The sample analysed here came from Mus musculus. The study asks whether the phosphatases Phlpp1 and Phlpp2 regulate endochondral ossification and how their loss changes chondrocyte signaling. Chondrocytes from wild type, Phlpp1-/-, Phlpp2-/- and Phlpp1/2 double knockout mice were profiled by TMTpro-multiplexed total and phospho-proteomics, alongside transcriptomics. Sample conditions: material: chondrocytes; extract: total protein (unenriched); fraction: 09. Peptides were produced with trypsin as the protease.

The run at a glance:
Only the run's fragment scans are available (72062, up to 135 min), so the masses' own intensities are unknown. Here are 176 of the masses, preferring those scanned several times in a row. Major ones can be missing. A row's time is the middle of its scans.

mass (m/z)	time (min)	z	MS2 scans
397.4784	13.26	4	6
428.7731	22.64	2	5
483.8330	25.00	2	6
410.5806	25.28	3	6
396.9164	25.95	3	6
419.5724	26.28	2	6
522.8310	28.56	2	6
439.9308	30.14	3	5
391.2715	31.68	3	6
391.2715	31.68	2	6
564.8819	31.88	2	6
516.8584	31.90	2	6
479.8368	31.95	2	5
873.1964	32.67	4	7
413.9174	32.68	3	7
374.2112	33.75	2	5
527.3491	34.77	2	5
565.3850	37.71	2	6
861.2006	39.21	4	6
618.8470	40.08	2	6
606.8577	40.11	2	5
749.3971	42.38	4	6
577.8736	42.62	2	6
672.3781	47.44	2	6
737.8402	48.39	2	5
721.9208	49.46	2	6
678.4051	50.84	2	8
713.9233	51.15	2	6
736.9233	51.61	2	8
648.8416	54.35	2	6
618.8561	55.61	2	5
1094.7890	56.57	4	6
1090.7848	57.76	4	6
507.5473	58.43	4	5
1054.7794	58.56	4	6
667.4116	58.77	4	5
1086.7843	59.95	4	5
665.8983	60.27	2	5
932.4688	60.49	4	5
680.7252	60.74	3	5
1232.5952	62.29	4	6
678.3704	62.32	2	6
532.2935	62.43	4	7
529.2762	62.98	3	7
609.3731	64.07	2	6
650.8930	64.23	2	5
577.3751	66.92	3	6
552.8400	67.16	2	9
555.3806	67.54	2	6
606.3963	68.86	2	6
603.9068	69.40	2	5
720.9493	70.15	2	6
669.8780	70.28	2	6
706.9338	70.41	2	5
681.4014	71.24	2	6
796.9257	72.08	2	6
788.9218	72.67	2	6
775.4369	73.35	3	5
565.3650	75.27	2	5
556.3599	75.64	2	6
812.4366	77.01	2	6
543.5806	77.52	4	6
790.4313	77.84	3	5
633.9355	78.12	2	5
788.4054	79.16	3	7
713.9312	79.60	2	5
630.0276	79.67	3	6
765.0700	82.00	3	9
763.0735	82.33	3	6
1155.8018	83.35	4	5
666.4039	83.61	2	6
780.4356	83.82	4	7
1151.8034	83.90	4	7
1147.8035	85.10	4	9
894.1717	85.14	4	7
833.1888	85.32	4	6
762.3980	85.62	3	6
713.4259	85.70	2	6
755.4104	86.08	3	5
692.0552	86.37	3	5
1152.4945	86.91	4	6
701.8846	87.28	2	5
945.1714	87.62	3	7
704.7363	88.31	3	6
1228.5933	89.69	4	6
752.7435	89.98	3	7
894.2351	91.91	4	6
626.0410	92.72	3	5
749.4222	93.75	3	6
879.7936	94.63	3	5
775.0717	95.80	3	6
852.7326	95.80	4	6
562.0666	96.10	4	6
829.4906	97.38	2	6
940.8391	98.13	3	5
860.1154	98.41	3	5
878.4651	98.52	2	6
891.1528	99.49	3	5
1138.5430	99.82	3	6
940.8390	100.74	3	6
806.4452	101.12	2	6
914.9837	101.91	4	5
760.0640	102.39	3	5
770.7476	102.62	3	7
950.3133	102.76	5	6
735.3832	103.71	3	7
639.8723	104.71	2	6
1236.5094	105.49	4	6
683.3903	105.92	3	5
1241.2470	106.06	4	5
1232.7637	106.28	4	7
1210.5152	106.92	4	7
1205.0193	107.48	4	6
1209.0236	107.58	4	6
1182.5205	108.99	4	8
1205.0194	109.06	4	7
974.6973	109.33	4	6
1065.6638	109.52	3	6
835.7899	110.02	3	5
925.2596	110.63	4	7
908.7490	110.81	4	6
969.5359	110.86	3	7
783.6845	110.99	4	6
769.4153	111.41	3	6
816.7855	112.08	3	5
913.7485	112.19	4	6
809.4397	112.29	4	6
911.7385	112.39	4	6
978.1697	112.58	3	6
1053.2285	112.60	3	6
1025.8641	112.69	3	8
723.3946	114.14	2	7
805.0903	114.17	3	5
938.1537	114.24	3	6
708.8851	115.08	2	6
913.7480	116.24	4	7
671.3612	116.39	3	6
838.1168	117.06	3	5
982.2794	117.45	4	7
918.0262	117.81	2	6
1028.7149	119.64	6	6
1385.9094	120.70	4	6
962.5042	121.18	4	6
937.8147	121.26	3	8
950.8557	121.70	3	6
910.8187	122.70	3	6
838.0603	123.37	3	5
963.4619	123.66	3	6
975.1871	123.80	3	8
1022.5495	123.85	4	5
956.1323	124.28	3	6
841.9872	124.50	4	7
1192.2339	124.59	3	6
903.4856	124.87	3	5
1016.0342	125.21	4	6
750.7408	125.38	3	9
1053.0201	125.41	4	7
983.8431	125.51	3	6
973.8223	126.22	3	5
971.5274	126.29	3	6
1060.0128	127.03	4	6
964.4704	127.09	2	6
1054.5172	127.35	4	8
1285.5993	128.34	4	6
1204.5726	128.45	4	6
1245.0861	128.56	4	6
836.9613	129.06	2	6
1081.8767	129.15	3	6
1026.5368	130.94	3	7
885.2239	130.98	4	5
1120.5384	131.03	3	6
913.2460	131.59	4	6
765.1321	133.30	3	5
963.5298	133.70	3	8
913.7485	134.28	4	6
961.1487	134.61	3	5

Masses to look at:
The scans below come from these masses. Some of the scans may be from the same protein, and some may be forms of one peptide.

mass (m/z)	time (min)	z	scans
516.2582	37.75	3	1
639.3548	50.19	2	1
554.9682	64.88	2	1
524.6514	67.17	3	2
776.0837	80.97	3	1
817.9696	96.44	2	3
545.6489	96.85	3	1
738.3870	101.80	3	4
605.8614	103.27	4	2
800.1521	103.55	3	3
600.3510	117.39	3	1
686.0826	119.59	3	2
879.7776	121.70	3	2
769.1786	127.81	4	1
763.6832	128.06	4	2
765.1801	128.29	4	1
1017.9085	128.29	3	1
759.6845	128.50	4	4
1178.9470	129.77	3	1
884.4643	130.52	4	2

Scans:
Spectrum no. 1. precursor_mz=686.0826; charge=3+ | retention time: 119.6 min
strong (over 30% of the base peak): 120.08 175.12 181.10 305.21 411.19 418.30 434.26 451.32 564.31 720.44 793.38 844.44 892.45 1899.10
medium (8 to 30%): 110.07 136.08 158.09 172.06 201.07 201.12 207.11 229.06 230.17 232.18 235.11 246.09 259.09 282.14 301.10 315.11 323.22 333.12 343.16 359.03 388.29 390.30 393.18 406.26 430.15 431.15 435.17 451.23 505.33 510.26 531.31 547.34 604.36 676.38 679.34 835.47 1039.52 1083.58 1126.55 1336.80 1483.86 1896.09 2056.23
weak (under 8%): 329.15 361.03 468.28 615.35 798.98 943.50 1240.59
Putative IDs:
#1 (+304.21)-IEEIK(+304.21)DFLLTAR (firm)
Ions assigned: 175.12 [y1 +R], 720.44 [y6], 835.47 [y7 +D], 418.30 [b1 +(+304.21)-I], 547.34 [b2 +E], 676.38 [b3 +E], 1336.80 [b6 +IK(+304.21)D], 1483.86 [b7 +F], 798.98 [b8^2 +L], 158.09 [y1-NH3], 390.30 [a1], 2056.23 [p], 120.08 [F immonium], 305.21 [intact tag]

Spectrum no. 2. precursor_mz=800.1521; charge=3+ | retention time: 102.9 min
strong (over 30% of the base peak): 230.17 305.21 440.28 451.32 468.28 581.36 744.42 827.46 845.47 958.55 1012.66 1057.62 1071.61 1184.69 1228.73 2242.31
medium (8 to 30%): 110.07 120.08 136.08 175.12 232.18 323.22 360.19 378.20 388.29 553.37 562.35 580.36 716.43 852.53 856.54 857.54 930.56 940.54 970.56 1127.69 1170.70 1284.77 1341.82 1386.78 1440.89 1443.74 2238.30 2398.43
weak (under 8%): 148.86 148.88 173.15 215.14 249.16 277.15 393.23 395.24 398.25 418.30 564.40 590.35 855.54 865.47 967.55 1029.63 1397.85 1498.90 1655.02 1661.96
Putative IDs:
#1 (+304.21)-YLYTLVITDK(+304.21)EK(+304.21) (firm)
Ions assigned: 451.32 [y1 +K(+304.21)], 580.36 [y2 +E], 1012.66 [y3 +K(+304.21)], 1127.69 [y4 +D], 1228.73 [y5 +T], 1341.82 [y6 +I], 1440.89 [y7 +V], 1655.02 [y9 +TL], 468.28 [b1 +(+304.21)-Y], 581.36 [b2 +L], 744.42 [b3 +Y], 845.47 [b4 +T], 958.55 [b5 +L], 1057.62 [b6 +V], 1170.70 [b7 +I], 1386.78 [b9 +TD], 562.35 [y2-H2O], 827.46 [b4-H2O], 940.54 [b5-H2O], 440.28 [a1], 553.37 [a2], 716.43 [a3], 930.56 [a5], 1029.63 [a6], 2398.43 [p], 215.14 [internal-TL], 249.16 [internal-LY-CO], 277.15 [internal-LY], 360.19 [internal-LYT-H2O], 378.20 [internal-LYT], 136.08 [Y immonium], 305.21 [intact tag]

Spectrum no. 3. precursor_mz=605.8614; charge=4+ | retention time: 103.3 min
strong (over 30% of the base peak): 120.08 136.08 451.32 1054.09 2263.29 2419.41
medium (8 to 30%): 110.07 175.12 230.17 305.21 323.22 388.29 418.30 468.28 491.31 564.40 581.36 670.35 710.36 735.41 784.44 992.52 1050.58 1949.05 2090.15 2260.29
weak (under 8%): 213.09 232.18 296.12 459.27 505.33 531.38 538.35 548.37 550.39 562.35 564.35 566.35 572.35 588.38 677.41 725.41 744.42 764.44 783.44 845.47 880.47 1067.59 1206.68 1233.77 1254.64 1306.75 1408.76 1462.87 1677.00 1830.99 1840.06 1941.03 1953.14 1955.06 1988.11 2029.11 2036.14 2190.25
Relative to scan 2, this peptide measures about 21.98 Da heavier. The peaks in common include that scan's b1, b2, b3, b4 and y1. Shifted by that mass: that scan's b9 to 1408.76, y7 to 1462.87, y9 to 1677.00.
Putative IDs:
#1 (+304.21)-YLYTLVITDK(+304.21)EK(+304.21) + a sodium ion in place of a proton (+21.982 Da) (site open) (good)
Ions assigned: 451.32 [y1 +K(+304.21)], 1462.87 [y7], 1677.00 [y9 +TL], 1840.06 [y10 +Y], 1953.14 [y11 +L], 468.28 [b1 +(+304.21)-Y], 581.36 [b2 +L], 744.42 [b3 +Y], 845.47 [b4 +T], 1408.76 [b9], 562.35 [y2-H2O], 136.08 [Y immonium], 305.21 [intact tag]

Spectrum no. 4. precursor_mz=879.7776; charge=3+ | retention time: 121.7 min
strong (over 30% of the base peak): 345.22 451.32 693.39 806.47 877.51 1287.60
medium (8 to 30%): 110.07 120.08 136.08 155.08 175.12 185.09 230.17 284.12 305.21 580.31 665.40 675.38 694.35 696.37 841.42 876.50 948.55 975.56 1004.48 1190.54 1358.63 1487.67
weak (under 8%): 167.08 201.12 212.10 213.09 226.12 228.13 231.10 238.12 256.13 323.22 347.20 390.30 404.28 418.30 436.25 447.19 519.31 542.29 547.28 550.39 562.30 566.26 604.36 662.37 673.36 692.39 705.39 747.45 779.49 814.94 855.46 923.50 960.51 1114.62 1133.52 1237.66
Putative IDs:
#1 (+304.21)-MGSLLAATTEAPGEYFFSDGIR (firm)
Ions assigned: 175.12 [y1 +R], 345.22 [y3 +GI], 547.28 [y5 +SD], 694.35 [y6 +F], 841.42 [y7 +F], 1004.48 [y8 +Y], 1133.52 [y9 +E], 1190.54 [y10 +G], 1287.60 [y11 +P], 1358.63 [y12 +A], 1487.67 [y13 +E], 436.25 [b1 +(+304.21)-M], 580.31 [b3 +GS], 693.39 [b4 +L], 806.47 [b5 +L], 877.51 [b6 +A], 948.55 [b7 +A], 562.30 [b3-H2O], 675.38 [b4-H2O], 665.40 [a4], 155.08 [internal-PG], 201.12 [internal-SL], 213.09 [internal-TE-H2O], 226.12 [internal-APG], 231.10 [internal-TE], 284.12 [internal-PGE], 447.19 [internal-PGEY], 120.08 [F immonium], 136.08 [Y immonium], 305.21 [intact tag]

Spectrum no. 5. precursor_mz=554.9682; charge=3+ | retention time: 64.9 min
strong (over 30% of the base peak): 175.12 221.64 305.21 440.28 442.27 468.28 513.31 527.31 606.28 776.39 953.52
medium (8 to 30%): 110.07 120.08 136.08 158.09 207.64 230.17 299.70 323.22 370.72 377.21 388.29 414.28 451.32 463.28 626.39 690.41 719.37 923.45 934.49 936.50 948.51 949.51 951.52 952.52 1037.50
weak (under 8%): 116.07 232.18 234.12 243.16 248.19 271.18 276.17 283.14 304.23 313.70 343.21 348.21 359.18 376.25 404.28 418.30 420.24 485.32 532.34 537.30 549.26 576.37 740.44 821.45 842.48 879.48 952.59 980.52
Putative IDs:
#1 (+304.21)-HALNFGIGGDTTR (firm)
Ions assigned: 175.12 [y1 +R], 276.17 [y2 +T], 377.21 [y3 +T], 549.26 [y5 +GD], 606.28 [y6 +G], 719.37 [y7 +I], 776.39 [y8 +G], 923.45 [y9 +F], 1037.50 [y10 +N], 442.27 [b1 +(+304.21)-H], 221.64 [b1^2], 513.31 [b2 +A], 626.39 [b3 +L], 313.70 [b3^2], 740.44 [b4 +N], 370.72 [b4^2], 158.09 [y1-NH3], 414.28 [a1], 485.32 [a2], 110.07 [H immonium], 120.08 [F immonium], 305.21 [intact tag]

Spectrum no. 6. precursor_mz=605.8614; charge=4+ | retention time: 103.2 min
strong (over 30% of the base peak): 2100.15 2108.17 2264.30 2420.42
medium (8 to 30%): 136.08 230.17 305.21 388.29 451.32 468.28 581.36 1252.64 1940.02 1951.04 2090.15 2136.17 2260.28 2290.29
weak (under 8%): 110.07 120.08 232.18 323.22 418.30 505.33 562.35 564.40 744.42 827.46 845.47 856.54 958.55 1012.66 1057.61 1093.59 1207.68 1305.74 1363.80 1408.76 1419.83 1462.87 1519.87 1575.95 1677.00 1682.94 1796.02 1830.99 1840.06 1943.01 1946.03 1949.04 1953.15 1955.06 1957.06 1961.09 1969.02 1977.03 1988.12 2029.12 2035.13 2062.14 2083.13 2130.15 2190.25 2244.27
The same precursor as scan 3 and at about the same time. Shared peaks include scan 3's b3, b4, b9, y1, y7, y9, y10 and y11.
Putative IDs:
#1 (+304.21)-YLYTLVITDK(+304.21)EK(+304.21) with a sodium ion in place of a proton (+21.982 Da); the site is not settled (good)
Ions assigned: 451.32 [y1 +K(+304.21)], 1012.66 [y3 +K(+304.21)E], 1363.80 [y6 +ITD(+21.98)], 1462.87 [y7 +V], 1575.95 [y8 +L], 1677.00 [y9 +T], 1840.06 [y10 +Y], 1953.15 [y11 +L], 468.28 [b1 +(+304.21)-Y], 581.36 [b2 +L], 744.42 [b3 +Y], 845.47 [b4 +T], 958.55 [b5 +L], 1408.76 [b9], 562.35 [y2-H2O], 827.46 [b4-H2O], 2420.42 [p], 136.08 [Y immonium], 305.21 [intact tag]

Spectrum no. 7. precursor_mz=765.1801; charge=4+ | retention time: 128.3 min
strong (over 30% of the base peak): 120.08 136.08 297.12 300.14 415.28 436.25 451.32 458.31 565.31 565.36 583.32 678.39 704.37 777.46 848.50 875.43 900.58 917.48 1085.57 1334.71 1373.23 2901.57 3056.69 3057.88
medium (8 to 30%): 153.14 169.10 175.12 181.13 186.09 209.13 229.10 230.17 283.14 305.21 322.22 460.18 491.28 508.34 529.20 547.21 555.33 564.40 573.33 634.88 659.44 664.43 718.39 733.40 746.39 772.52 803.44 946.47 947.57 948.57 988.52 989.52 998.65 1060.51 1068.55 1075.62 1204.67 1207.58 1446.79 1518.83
Putative IDs:
#1 (+304.21)-ADLEMQIESLK(+304.21)EELAYLK(+304.21) with a sodium ion in place of a proton (+21.982 Da); the site is not settled (speculative)
Ions assigned: 451.32 [y1 +K(+304.21)], 564.40 [y2 +L], 491.28 [b2 +(+304.21)-AD], 733.40 [b4 +LE], 136.08 [Y immonium], 305.21 [intact tag]

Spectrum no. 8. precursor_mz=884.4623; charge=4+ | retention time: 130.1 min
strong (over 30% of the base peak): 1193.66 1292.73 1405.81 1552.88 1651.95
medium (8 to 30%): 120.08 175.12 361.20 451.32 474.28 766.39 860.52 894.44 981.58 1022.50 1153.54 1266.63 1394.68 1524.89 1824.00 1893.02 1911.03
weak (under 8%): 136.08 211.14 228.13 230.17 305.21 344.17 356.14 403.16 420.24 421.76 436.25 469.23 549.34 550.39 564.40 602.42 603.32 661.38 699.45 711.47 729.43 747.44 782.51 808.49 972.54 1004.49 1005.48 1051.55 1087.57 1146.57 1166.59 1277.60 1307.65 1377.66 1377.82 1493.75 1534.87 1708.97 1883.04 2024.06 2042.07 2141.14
Putative IDs:
#1 (+304.21)-DK(+304.21)EPDVLFVGDSMVQLMQQYEIWR (firm)
Ions assigned: 175.12 [y1 +R], 361.20 [y2 +W], 474.28 [y3 +I], 603.32 [y4 +E], 766.39 [y5 +Y], 894.44 [y6 +Q], 1022.50 [y7 +Q], 1153.54 [y8 +M], 1266.63 [y9 +L], 1394.68 [y10 +Q], 1493.75 [y11 +V], 420.24 [b1 +(+304.21)-D], 981.58 [b3 +K(+304.21)E], 1193.66 [b5 +PD], 1292.73 [b6 +V], 1405.81 [b7 +L], 1552.88 [b8 +F], 1651.95 [b9 +V], 1708.97 [b10 +G], 1824.00 [b11 +D], 1911.03 [b12 +S], 2042.07 [b13 +M], 2141.14 [b14 +V], 344.17 [y2-NH3], 1004.49 [y7-H2O], 1005.48 [y7-NH3], 1377.66 [y10-NH3], 1534.87 [b8-H2O], 1893.02 [b12-H2O], 2024.06 [b13-H2O], 1377.82 [a7], 1524.89 [a8], 1883.04 [a12], 228.13 [internal-VQ], 120.08 [F immonium], 136.08 [Y immonium], 305.21 [intact tag]

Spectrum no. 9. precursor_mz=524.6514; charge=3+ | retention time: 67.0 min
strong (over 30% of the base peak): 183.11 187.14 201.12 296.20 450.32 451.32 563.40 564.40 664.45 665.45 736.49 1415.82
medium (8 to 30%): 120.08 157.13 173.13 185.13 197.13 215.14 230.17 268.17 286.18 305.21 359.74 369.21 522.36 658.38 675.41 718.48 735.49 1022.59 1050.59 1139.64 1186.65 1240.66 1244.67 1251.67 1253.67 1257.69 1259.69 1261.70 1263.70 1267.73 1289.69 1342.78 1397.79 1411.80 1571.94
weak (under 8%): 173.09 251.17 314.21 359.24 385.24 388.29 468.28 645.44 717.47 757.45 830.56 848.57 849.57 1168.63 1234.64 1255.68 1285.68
Putative IDs:
#1 (+304.21)-VRDVFEAK(+304.21) (good)
Ions assigned: 451.32 [y1 +K(+304.21)], 522.36 [y2 +A], 675.41 [b3 +(+304.21)-VRD], 1050.59 [b6 +VFE], 658.38 [b3-NH3], 757.45 [b4-NH3], 1022.59 [a6], 1571.94 [p], 120.08 [F immonium], 305.21 [intact tag]

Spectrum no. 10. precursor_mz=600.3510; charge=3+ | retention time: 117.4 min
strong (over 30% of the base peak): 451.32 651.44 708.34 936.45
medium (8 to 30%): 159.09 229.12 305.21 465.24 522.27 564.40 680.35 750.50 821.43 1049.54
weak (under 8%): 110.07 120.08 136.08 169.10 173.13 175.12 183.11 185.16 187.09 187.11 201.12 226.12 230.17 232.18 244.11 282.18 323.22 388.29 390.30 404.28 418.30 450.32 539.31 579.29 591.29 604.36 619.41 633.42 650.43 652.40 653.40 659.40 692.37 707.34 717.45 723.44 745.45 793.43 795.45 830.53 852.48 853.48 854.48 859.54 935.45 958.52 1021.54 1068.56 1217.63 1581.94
Putative IDs:
#1 (+304.21)-C(+57.02)GWLDLVSLK(+304.21) (firm)
Ions assigned: 451.32 [y1 +K(+304.21)], 564.40 [y2 +L], 651.44 [y3 +S], 750.50 [y4 +V], 465.24 [b1 +(+304.21)-C(+57.02)], 522.27 [b2 +G], 708.34 [b3 +W], 821.43 [b4 +L], 936.45 [b5 +D], 1049.54 [b6 +L], 633.42 [y3-H2O], 1217.63 [b8-H2O], 680.35 [a3], 793.43 [a4], 1021.54 [a6], 169.10 [internal-VS-H2O], 173.13 [internal-SL-CO], 183.11 [internal-SL-H2O], 187.11 [internal-VS], 201.12 [internal-SL], 229.12 [internal-LD], 244.11 [internal-GW], 159.09 [W immonium], 305.21 [intact tag]

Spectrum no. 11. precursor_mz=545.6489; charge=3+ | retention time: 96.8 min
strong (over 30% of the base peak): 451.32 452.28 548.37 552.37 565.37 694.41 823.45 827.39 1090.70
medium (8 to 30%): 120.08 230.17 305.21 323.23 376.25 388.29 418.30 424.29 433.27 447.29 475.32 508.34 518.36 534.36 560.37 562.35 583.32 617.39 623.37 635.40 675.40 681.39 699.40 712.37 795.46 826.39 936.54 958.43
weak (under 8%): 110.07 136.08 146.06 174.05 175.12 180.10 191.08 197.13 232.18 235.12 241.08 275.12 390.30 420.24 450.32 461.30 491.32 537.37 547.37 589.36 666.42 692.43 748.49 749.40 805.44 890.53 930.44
Putative IDs:
#1 (+304.21)-FLEEIM(+15.99)TK(+304.21) (firm)
Ions assigned: 451.32 [y1 +K(+304.21)], 552.37 [y2 +T], 699.40 [y3 +M(+15.99)], 452.28 [b1 +(+304.21)-F], 565.37 [b2 +L], 694.41 [b3 +E], 823.45 [b4 +E], 936.54 [b5 +I], 534.36 [y2-H2O], 635.40 [y3-CH4SO], 681.39 [y3-H2O], 748.49 [y4-CH4SO], 795.46 [y4-NH3], 583.32 [y7-H2O^2], 805.44 [b4-H2O], 424.29 [a1], 537.37 [a2], 666.42 [a3], 120.08 [F immonium], 305.21 [intact tag]

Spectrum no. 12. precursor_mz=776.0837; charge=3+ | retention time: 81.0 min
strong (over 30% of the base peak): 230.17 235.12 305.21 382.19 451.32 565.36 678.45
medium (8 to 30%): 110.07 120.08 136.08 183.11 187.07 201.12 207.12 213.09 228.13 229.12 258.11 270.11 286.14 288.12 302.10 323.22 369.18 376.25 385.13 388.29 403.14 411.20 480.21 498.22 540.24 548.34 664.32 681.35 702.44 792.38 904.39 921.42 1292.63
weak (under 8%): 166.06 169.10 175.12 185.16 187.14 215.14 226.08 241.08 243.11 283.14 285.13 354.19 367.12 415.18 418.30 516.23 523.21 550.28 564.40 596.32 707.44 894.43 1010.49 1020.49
Putative IDs:
#1 LDGETIPHFPANQEVLNK(+304.21) (firm)
Ions assigned: 451.32 [y1 +K(+304.21)], 565.36 [y2 +N], 678.45 [y3 +L], 229.12 [b2 +LD], 286.14 [b3 +G], 415.18 [b4 +E], 516.23 [b5 +T], 1010.49 [b9], 1292.63 [b12 +PAN], 548.34 [y2-NH3], 498.22 [b5-H2O], 201.12 [a2], 270.11 [internal-GET-H2O], 283.14 [internal-PAN], 288.12 [internal-GET], 302.10 [internal-DGE], 382.19 [internal-PHF], 403.14 [internal-DGET], 411.20 [internal-PANQ], 540.24 [internal-PANQE], 550.28 [internal-PHFPA], 664.32 [internal-PHFPAN], 110.07 [H immonium], 120.08 [F immonium], 305.21 [intact tag]

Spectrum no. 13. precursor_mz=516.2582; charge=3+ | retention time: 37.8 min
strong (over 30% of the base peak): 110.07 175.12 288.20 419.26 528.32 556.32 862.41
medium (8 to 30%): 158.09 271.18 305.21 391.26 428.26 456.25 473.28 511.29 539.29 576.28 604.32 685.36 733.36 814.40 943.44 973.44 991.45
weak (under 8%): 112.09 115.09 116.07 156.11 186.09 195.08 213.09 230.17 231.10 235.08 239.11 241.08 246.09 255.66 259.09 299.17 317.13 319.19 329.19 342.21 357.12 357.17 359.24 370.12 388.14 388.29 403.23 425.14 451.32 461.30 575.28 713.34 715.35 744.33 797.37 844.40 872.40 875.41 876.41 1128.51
Putative IDs:
#1 (+304.21)-NHEEEMNALR (firm)
Ions assigned: 175.12 [y1 +R], 288.20 [y2 +L], 359.24 [y3 +A], 473.28 [y4 +N], 604.32 [y5 +M], 733.36 [y6 +E], 862.41 [y7 +E], 991.45 [y8 +E], 1128.51 [y9 +H], 419.26 [b1 +(+304.21)-N], 556.32 [b2 +H], 685.36 [b3 +E], 814.40 [b4 +E], 943.44 [b5 +E], 158.09 [y1-NH3], 271.18 [y2-NH3], 342.21 [y3-NH3], 456.25 [y4-NH3], 715.35 [y6-H2O], 844.40 [y7-H2O], 973.44 [y8-H2O], 539.29 [b2-NH3], 797.37 [b4-NH3], 391.26 [a1], 528.32 [a2], 186.09 [internal-NA], 231.10 [internal-EE-CO], 241.08 [internal-EE-H2O], 246.09 [internal-MN], 259.09 [internal-EE], 299.17 [internal-NAL], 317.13 [internal-MNA], 370.12 [internal-EEE-H2O], 388.14 [internal-EEE], 110.07 [H immonium], 112.09 [R-NH3 immonium], 305.21 [intact tag]

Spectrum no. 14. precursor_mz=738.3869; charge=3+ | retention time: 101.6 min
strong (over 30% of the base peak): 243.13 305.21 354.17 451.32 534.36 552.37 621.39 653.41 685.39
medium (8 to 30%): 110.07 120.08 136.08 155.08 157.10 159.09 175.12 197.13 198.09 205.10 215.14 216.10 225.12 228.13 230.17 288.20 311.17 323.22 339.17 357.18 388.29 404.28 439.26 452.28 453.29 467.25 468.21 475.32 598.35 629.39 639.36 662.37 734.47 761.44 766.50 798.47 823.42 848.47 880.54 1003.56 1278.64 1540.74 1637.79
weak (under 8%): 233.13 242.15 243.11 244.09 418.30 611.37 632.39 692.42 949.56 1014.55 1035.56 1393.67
Putative IDs:
#1 TMQNLEIELQSQLSM(+15.99)K(+304.21) (fair)
Ions assigned: 451.32 [y1 +K(+304.21)], 598.35 [y2 +M(+15.99)], 685.39 [y3 +S], 798.47 [y4 +L], 534.36 [y2-CH4SO], 621.39 [y3-CH4SO], 734.47 [y4-CH4SO], 949.56 [y6-CH4SO], 205.10 [a2], 305.21 [intact tag]

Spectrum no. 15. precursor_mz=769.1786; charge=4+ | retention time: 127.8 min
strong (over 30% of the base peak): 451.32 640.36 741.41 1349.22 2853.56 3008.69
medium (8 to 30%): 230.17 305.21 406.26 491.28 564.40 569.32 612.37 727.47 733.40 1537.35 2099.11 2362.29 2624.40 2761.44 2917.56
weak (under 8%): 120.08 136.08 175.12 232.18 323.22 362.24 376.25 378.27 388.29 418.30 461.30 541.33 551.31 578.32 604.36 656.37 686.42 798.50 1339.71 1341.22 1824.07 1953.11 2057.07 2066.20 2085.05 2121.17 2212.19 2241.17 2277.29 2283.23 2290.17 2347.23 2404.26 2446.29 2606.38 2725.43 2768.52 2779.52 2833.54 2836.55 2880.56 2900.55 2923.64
Putative IDs:
#1 (+304.21)-ADLEM(+15.99)QIESLK(+304.21)EELAYLK(+304.21) and a sodium ion in place of a proton (+21.982 Da), position not fixed by the fragments (good)
Ions assigned: 451.32 [y1 +K(+304.21)], 564.40 [y2 +L], 727.47 [y3 +Y], 798.50 [y4 +A], 1824.07 [y10], 1953.11 [y11 +E], 2066.20 [y12 +I], 376.25 [b1 +(+304.21)-A], 491.28 [b2 +D], 604.36 [b3 +L], 733.40 [b4 +E], 2347.23 [b15], 2277.29 [y14-CH4SO], 1341.22 [y17-NH3^2], 2099.11 [b13-CH4SO], 2212.19 [b14-CH4SO], 2283.23 [b15-CH4SO], 2446.29 [b16-CH4SO], 1537.35 [p^2], 136.08 [Y immonium], 305.21 [intact tag]

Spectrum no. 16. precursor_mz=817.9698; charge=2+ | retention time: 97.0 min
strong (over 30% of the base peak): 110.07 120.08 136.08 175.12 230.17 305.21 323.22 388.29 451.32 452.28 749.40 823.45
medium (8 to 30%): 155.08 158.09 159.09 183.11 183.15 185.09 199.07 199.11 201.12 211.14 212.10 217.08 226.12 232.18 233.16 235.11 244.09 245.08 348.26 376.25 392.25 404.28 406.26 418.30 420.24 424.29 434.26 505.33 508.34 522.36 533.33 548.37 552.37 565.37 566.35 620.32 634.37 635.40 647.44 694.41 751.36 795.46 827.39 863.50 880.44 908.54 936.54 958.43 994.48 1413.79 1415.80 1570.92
The same neutral mass as scan 11, at another charge and at about the same time. Recurring here: that scan's b1, b2, b3, b4, b5, y1 and y2.
Putative IDs:
#1 (+304.21)-FLEEIM(+15.99)TK(+304.21) (firm)
Ions assigned: 451.32 [y1 +K(+304.21)], 552.37 [y2 +T], 452.28 [b1 +(+304.21)-F], 565.37 [b2 +L], 694.41 [b3 +E], 823.45 [b4 +E], 936.54 [b5 +I], 635.40 [y3-CH4SO], 795.46 [y4-NH3], 424.29 [a1], 908.54 [a5], 120.08 [F immonium], 305.21 [intact tag]

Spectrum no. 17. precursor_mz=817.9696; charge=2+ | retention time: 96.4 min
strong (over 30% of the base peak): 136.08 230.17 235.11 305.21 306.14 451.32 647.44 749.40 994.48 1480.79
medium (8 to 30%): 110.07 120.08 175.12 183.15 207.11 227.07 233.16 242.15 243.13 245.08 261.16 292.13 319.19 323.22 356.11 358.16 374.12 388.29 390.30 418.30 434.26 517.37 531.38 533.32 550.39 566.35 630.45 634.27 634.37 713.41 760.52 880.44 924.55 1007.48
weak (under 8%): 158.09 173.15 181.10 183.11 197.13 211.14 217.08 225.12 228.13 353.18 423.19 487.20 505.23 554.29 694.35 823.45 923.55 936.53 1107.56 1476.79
Putative IDs:
#1 FIEDELQIPVK(+304.21) (firm)
Ions assigned: 451.32 [y1 +K(+304.21)], 550.39 [y2 +V], 647.44 [y3 +P], 760.52 [y4 +I], 261.16 [b2 +FI], 505.23 [b4 +ED], 634.27 [b5 +E], 233.16 [a2], 356.11 [internal-EDE-H2O], 358.16 [internal-IED], 374.12 [internal-EDE], 487.20 [internal-IEDE], 120.08 [F immonium], 305.21 [intact tag]

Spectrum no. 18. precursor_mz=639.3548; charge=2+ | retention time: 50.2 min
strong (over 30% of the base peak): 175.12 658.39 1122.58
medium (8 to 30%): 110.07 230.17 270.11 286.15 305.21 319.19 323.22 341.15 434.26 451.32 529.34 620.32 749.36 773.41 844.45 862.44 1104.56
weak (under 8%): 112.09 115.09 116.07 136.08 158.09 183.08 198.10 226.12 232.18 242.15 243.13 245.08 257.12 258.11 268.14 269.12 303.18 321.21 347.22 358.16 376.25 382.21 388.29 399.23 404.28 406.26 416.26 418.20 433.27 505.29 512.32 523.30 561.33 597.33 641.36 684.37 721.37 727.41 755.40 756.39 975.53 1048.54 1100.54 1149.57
Putative IDs:
#1 (+304.21)-EAN(+0.98)EILQR (firm)
Ions assigned: 175.12 [y1 +R], 303.18 [y2 +Q], 416.26 [y3 +L], 529.34 [y4 +I], 658.39 [y5 +E], 773.41 [y6 +N(+0.98)], 844.45 [y7 +A], 434.26 [b1 +(+304.21)-E], 505.29 [b2 +A], 620.32 [b3 +N(+0.98)], 749.36 [b4 +E], 862.44 [b5 +I], 975.53 [b6 +L], 158.09 [y1-NH3], 286.15 [y2-NH3], 399.23 [y3-NH3], 512.32 [y4-NH3], 641.36 [y5-NH3], 755.40 [y6-H2O], 756.39 [y6-NH3], 406.26 [a1], 721.37 [a4], 242.15 [internal-LQ], 243.13 [internal-EI], 245.08 [internal-N(+0.98)E], 358.16 [internal-N(+0.98)EI], 112.09 [R-NH3 immonium], 305.21 [intact tag]

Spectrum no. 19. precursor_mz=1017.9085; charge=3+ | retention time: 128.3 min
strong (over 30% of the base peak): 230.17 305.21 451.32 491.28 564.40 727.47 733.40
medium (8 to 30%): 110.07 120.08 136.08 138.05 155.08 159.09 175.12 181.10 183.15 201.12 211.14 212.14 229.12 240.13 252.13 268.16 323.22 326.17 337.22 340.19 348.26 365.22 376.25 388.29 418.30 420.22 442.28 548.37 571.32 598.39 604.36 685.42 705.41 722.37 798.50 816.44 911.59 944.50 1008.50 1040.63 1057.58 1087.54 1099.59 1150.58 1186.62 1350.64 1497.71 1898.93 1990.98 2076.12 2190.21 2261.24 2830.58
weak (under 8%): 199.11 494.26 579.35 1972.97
Compared with scan 15, this peptide measures about 21.98 Da lighter. The peaks in common include scan 15's b1, b2, b3, b4, y1, y2, y3 and y4.
Putative IDs:
#1 (+304.21)-ADLEM(+15.99)QIESLK(+304.21)EELAYLK(+304.21) (firm)
Ions assigned: 451.32 [y1 +K(+304.21)], 564.40 [y2 +L], 727.47 [y3 +Y], 798.50 [y4 +A], 911.59 [y5 +L], 1040.63 [y6 +E], 376.25 [b1 +(+304.21)-A], 491.28 [b2 +D], 604.36 [b3 +L], 733.40 [b4 +E], 1008.50 [b6 +M(+15.99)Q], 816.44 [b5-CH4SO], 944.50 [b6-CH4SO], 1057.58 [b7-CH4SO], 1186.62 [b8-CH4SO], 2190.21 [b14-CH4SO], 2261.24 [b15-CH4SO], 348.26 [a1], 705.41 [a4], 136.08 [Y immonium], 305.21 [intact tag]

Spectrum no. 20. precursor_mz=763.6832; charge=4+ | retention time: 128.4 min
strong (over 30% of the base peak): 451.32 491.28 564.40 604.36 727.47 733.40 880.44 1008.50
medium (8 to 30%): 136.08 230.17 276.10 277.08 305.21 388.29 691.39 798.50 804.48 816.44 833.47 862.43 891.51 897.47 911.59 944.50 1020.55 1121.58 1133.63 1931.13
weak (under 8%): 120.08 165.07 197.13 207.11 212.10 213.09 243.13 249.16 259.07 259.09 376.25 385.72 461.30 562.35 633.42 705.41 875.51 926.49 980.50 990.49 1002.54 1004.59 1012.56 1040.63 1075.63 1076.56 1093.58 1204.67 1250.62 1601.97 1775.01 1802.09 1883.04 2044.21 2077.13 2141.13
Same neutral mass as scan 19, in a different charge state and at about the same time. Recurring here: that scan's b4, b6, y1, y2, y3, y4, y5 and y6.
Putative IDs:
#1 (+304.21)-ADLEM(+15.99)QIESLK(+304.21)EELAYLK(+304.21) (firm)
Ions assigned: 451.32 [y1 +K(+304.21)], 564.40 [y2 +L], 727.47 [y3 +Y], 798.50 [y4 +A], 911.59 [y5 +L], 1040.63 [y6 +E], 1601.97 [y8 +K(+304.21)E], 1802.09 [y10 +SL], 1931.13 [y11 +E], 2044.21 [y12 +I], 376.25 [b1 +(+304.21)-A], 491.28 [b2 +D], 604.36 [b3 +L], 733.40 [b4 +E], 880.44 [b5 +M(+15.99)], 1008.50 [b6 +Q], 1121.58 [b7 +I], 1250.62 [b8 +E], 1883.04 [b11 +SLK(+304.21)], 2141.13 [b13 +EE], 816.44 [b5-CH4SO], 862.43 [b5-H2O], 944.50 [b6-CH4SO], 990.49 [b6-H2O], 2077.13 [b13-CH4SO], 705.41 [a4], 980.50 [a6], 1093.58 [a7], 243.13 [internal-LE], 259.07 [internal-EM(+15.99)-H2O], 259.09 [internal-EE], 276.10 [internal-M(+15.99)Q], 277.08 [internal-EM(+15.99)], 562.35 [internal-K(+304.21)E], 633.42 [internal-SLK(+304.21)], 691.39 [internal-K(+304.21)EE], 804.48 [internal-LK(+304.21)EE], 136.08 [Y immonium], 305.21 [intact tag]

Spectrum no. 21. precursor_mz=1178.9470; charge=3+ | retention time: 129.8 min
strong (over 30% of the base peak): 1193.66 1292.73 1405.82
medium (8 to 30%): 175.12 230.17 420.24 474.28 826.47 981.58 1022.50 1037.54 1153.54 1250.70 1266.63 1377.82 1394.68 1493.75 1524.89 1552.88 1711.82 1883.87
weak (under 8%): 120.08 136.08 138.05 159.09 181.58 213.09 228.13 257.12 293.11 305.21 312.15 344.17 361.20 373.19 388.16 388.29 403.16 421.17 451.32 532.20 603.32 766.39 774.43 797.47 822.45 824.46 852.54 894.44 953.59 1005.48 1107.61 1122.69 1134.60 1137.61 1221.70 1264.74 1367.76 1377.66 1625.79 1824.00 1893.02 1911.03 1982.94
Same neutral mass as scan 8, in a different charge state and at about the same time. The peaks in common include scan 8's y4, y5, y6, y7, y8, y9, y10 and y11.
Putative IDs:
#1 (+304.21)-DK(+304.21)EPDVLFVGDSMVQLMQQYEIWR (firm)
Ions assigned: 175.12 [y1 +R], 361.20 [y2 +W], 474.28 [y3 +I], 603.32 [y4 +E], 766.39 [y5 +Y], 894.44 [y6 +Q], 1022.50 [y7 +Q], 1153.54 [y8 +M], 1266.63 [y9 +L], 1394.68 [y10 +Q], 1493.75 [y11 +V], 1711.82 [y13 +SM], 1883.87 [y15 +GD], 1982.94 [y16 +V], 420.24 [b1 +(+304.21)-D], 852.54 [b2 +K(+304.21)], 981.58 [b3 +E], 1193.66 [b5 +PD], 1292.73 [b6 +V], 1405.82 [b7 +L], 1552.88 [b8 +F], 1824.00 [b11 +VGD], 1911.03 [b12 +S], 344.17 [y2-NH3], 1005.48 [y7-NH3], 1377.66 [y10-NH3], 1893.02 [b12-H2O], 953.59 [a3], 1264.74 [a6], 1377.82 [a7], 1524.89 [a8], 213.09 [internal-PD], 228.13 [internal-VQ], 257.12 [internal-QQ], 293.11 [internal-YE], 312.15 [internal-PDV], 373.19 [internal-QLM], 388.16 [internal-MQQ], 403.16 [internal-QYE-H2O], 421.17 [internal-QYE], 774.43 [internal-K(+304.21)EPD], 120.08 [F immonium], 136.08 [Y immonium], 159.09 [W immonium], 305.21 [intact tag]

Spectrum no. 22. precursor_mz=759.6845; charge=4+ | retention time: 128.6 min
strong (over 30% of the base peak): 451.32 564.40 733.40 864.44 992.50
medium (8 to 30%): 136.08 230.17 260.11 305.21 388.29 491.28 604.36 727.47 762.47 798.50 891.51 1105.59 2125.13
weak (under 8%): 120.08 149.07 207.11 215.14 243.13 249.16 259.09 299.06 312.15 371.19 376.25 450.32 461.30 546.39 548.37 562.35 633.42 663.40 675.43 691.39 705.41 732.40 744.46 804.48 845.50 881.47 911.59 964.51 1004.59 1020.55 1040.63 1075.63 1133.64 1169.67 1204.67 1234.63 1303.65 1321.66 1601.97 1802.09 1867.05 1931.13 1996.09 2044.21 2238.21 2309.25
Compared with scan 19, the neutral mass is about 15.99 Da lighter. Recurring here: that scan's b3, b4, y1, y2, y3, y4, y5 and y6. Shifted by that mass: scan 19's b6 to 992.50.
Putative IDs:
#1 (+304.21)-ADLEMQIESLK(+304.21)EELAYLK(+304.21) (firm)
Ions assigned: 451.32 [y1 +K(+304.21)], 564.40 [y2 +L], 727.47 [y3 +Y], 798.50 [y4 +A], 911.59 [y5 +L], 1040.63 [y6 +E], 1169.67 [y7 +E], 1601.97 [y8 +K(+304.21)], 1802.09 [y10 +SL], 1931.13 [y11 +E], 2044.21 [y12 +I], 376.25 [b1 +(+304.21)-A], 491.28 [b2 +D], 604.36 [b3 +L], 733.40 [b4 +E], 864.44 [b5 +M], 992.50 [b6 +Q], 1105.59 [b7 +I], 1234.63 [b8 +E], 1321.66 [b9 +S], 1867.05 [b11 +LK(+304.21)], 1996.09 [b12 +E], 2125.13 [b13 +E], 2238.21 [b14 +L], 2309.25 [b15 +A], 546.39 [y2-H2O], 1303.65 [b9-H2O], 705.41 [a4], 964.51 [a6], 215.14 [internal-LE-CO], 243.13 [internal-LE], 259.09 [internal-EE], 260.11 [internal-MQ], 562.35 [internal-K(+304.21)E], 633.42 [internal-SLK(+304.21)], 675.43 [internal-LK(+304.21)E], 691.39 [internal-K(+304.21)EE], 762.47 [internal-ESLK(+304.21)], 804.48 [internal-LK(+304.21)EE], 136.08 [Y immonium], 305.21 [intact tag]

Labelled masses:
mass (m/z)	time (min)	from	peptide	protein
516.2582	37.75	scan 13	(+304.21)-NHEEEMNALR	KRT14 of Homo sapiens (or a close relative), a contaminant
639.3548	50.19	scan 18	(+304.21)-EAN(+0.98)EILQR	Impdh2 (or a close relative)
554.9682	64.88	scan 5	(+304.21)-HALNFGIGGDTTR	Pafah1b2
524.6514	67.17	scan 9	(+304.21)-VRDVFEAK(+304.21)	Impdh2
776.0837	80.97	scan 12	LDGETIPHFPANQEVLNK(+304.21)	Adss2
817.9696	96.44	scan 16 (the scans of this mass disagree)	(+304.21)-FLEEIM(+15.99)TK(+304.21)	Impdh2
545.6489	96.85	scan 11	(+304.21)-FLEEIM(+15.99)TK(+304.21)	Impdh2
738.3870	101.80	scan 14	TMQNLEIELQSQLSM(+15.99)K(+304.21) (uncertain)	KRT14 of Homo sapiens (or a close relative), a contaminant, if the peptide is right
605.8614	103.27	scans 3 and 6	(+304.21)-YLYTLVITDK(+304.21)EK(+304.21) with a sodium ion in place of a proton (+21.982 Da) (unlocalised)	Rpl38
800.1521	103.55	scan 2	(+304.21)-YLYTLVITDK(+304.21)EK(+304.21)	Rpl38
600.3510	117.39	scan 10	(+304.21)-C(+57.02)GWLDLVSLK(+304.21)	Adss2
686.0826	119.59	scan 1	(+304.21)-IEEIK(+304.21)DFLLTAR	Rpl38
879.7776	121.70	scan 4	(+304.21)-MGSLLAATTEAPGEYFFSDGIR	Impdh2
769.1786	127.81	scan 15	(+304.21)-ADLEM(+15.99)QIESLK(+304.21)EELAYLK(+304.21) with a sodium ion in place of a proton (+21.982 Da); the site is not settled	KRT14 of Homo sapiens (or a close relative), a contaminant
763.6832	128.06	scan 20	(+304.21)-ADLEM(+15.99)QIESLK(+304.21)EELAYLK(+304.21)	KRT14 of Homo sapiens (or a close relative), a contaminant
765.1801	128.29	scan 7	(+304.21)-ADLEMQIESLK(+304.21)EELAYLK(+304.21) + a sodium ion in place of a proton (+21.982 Da) (site open) (only a guess)	KRT14 of Homo sapiens (or a close relative), a contaminant, if the peptide is right
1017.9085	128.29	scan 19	(+304.21)-ADLEM(+15.99)QIESLK(+304.21)EELAYLK(+304.21)	KRT14 of Homo sapiens (or a close relative), a contaminant
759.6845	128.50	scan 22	(+304.21)-ADLEMQIESLK(+304.21)EELAYLK(+304.21)	KRT14 of Homo sapiens (or a close relative), a contaminant
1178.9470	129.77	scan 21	(+304.21)-DK(+304.21)EPDVLFVGDSMVQLMQQYEIWR	Pafah1b2
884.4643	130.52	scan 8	(+304.21)-DK(+304.21)EPDVLFVGDSMVQLMQQYEIWR	Pafah1b2

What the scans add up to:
- Scans 1, 2, 3 and 6: 2 peptides of Large ribosomal subunit protein eL38 (Rpl38, Q9JJI8). These scans cover residues 5-16 and 41-52 of its 70 residues.
- Scans 4, 9, 11, 16 and 18: 4 peptides of Inosine-5'-monophosphate dehydrogenase 2 (Impdh2, P24547). These scans cover residues 127-134, 174-181, 196-203 and 386-407 of its 514 residues. 1 of the peptides could also come from a close relative.
- Scans 5, 8 and 21: 2 peptides of Platelet-activating factor acetylhydrolase IB subunit alpha2 (Pafah1b2, Q61206). These scans cover residues 37-60 and 67-79 of its 229 residues.
- Scans 10, 12 and 17: 3 peptides of Adenylosuccinate synthetase isozyme 2 (Adss2, P46664). These scans cover residues 338-347, 380-397 and 431-441 of its 456 residues.
- Scans 13, 15, 19, 20 and 22: 2 peptides of Keratin, type I cytoskeletal 14 (KRT14, P02533, Homo sapiens), a common contaminant. These scans cover residues 233-250 and 252-261 of its 472 residues. 1 of the peptides could also come from a close relative. Scans 7 and 14 may belong here too.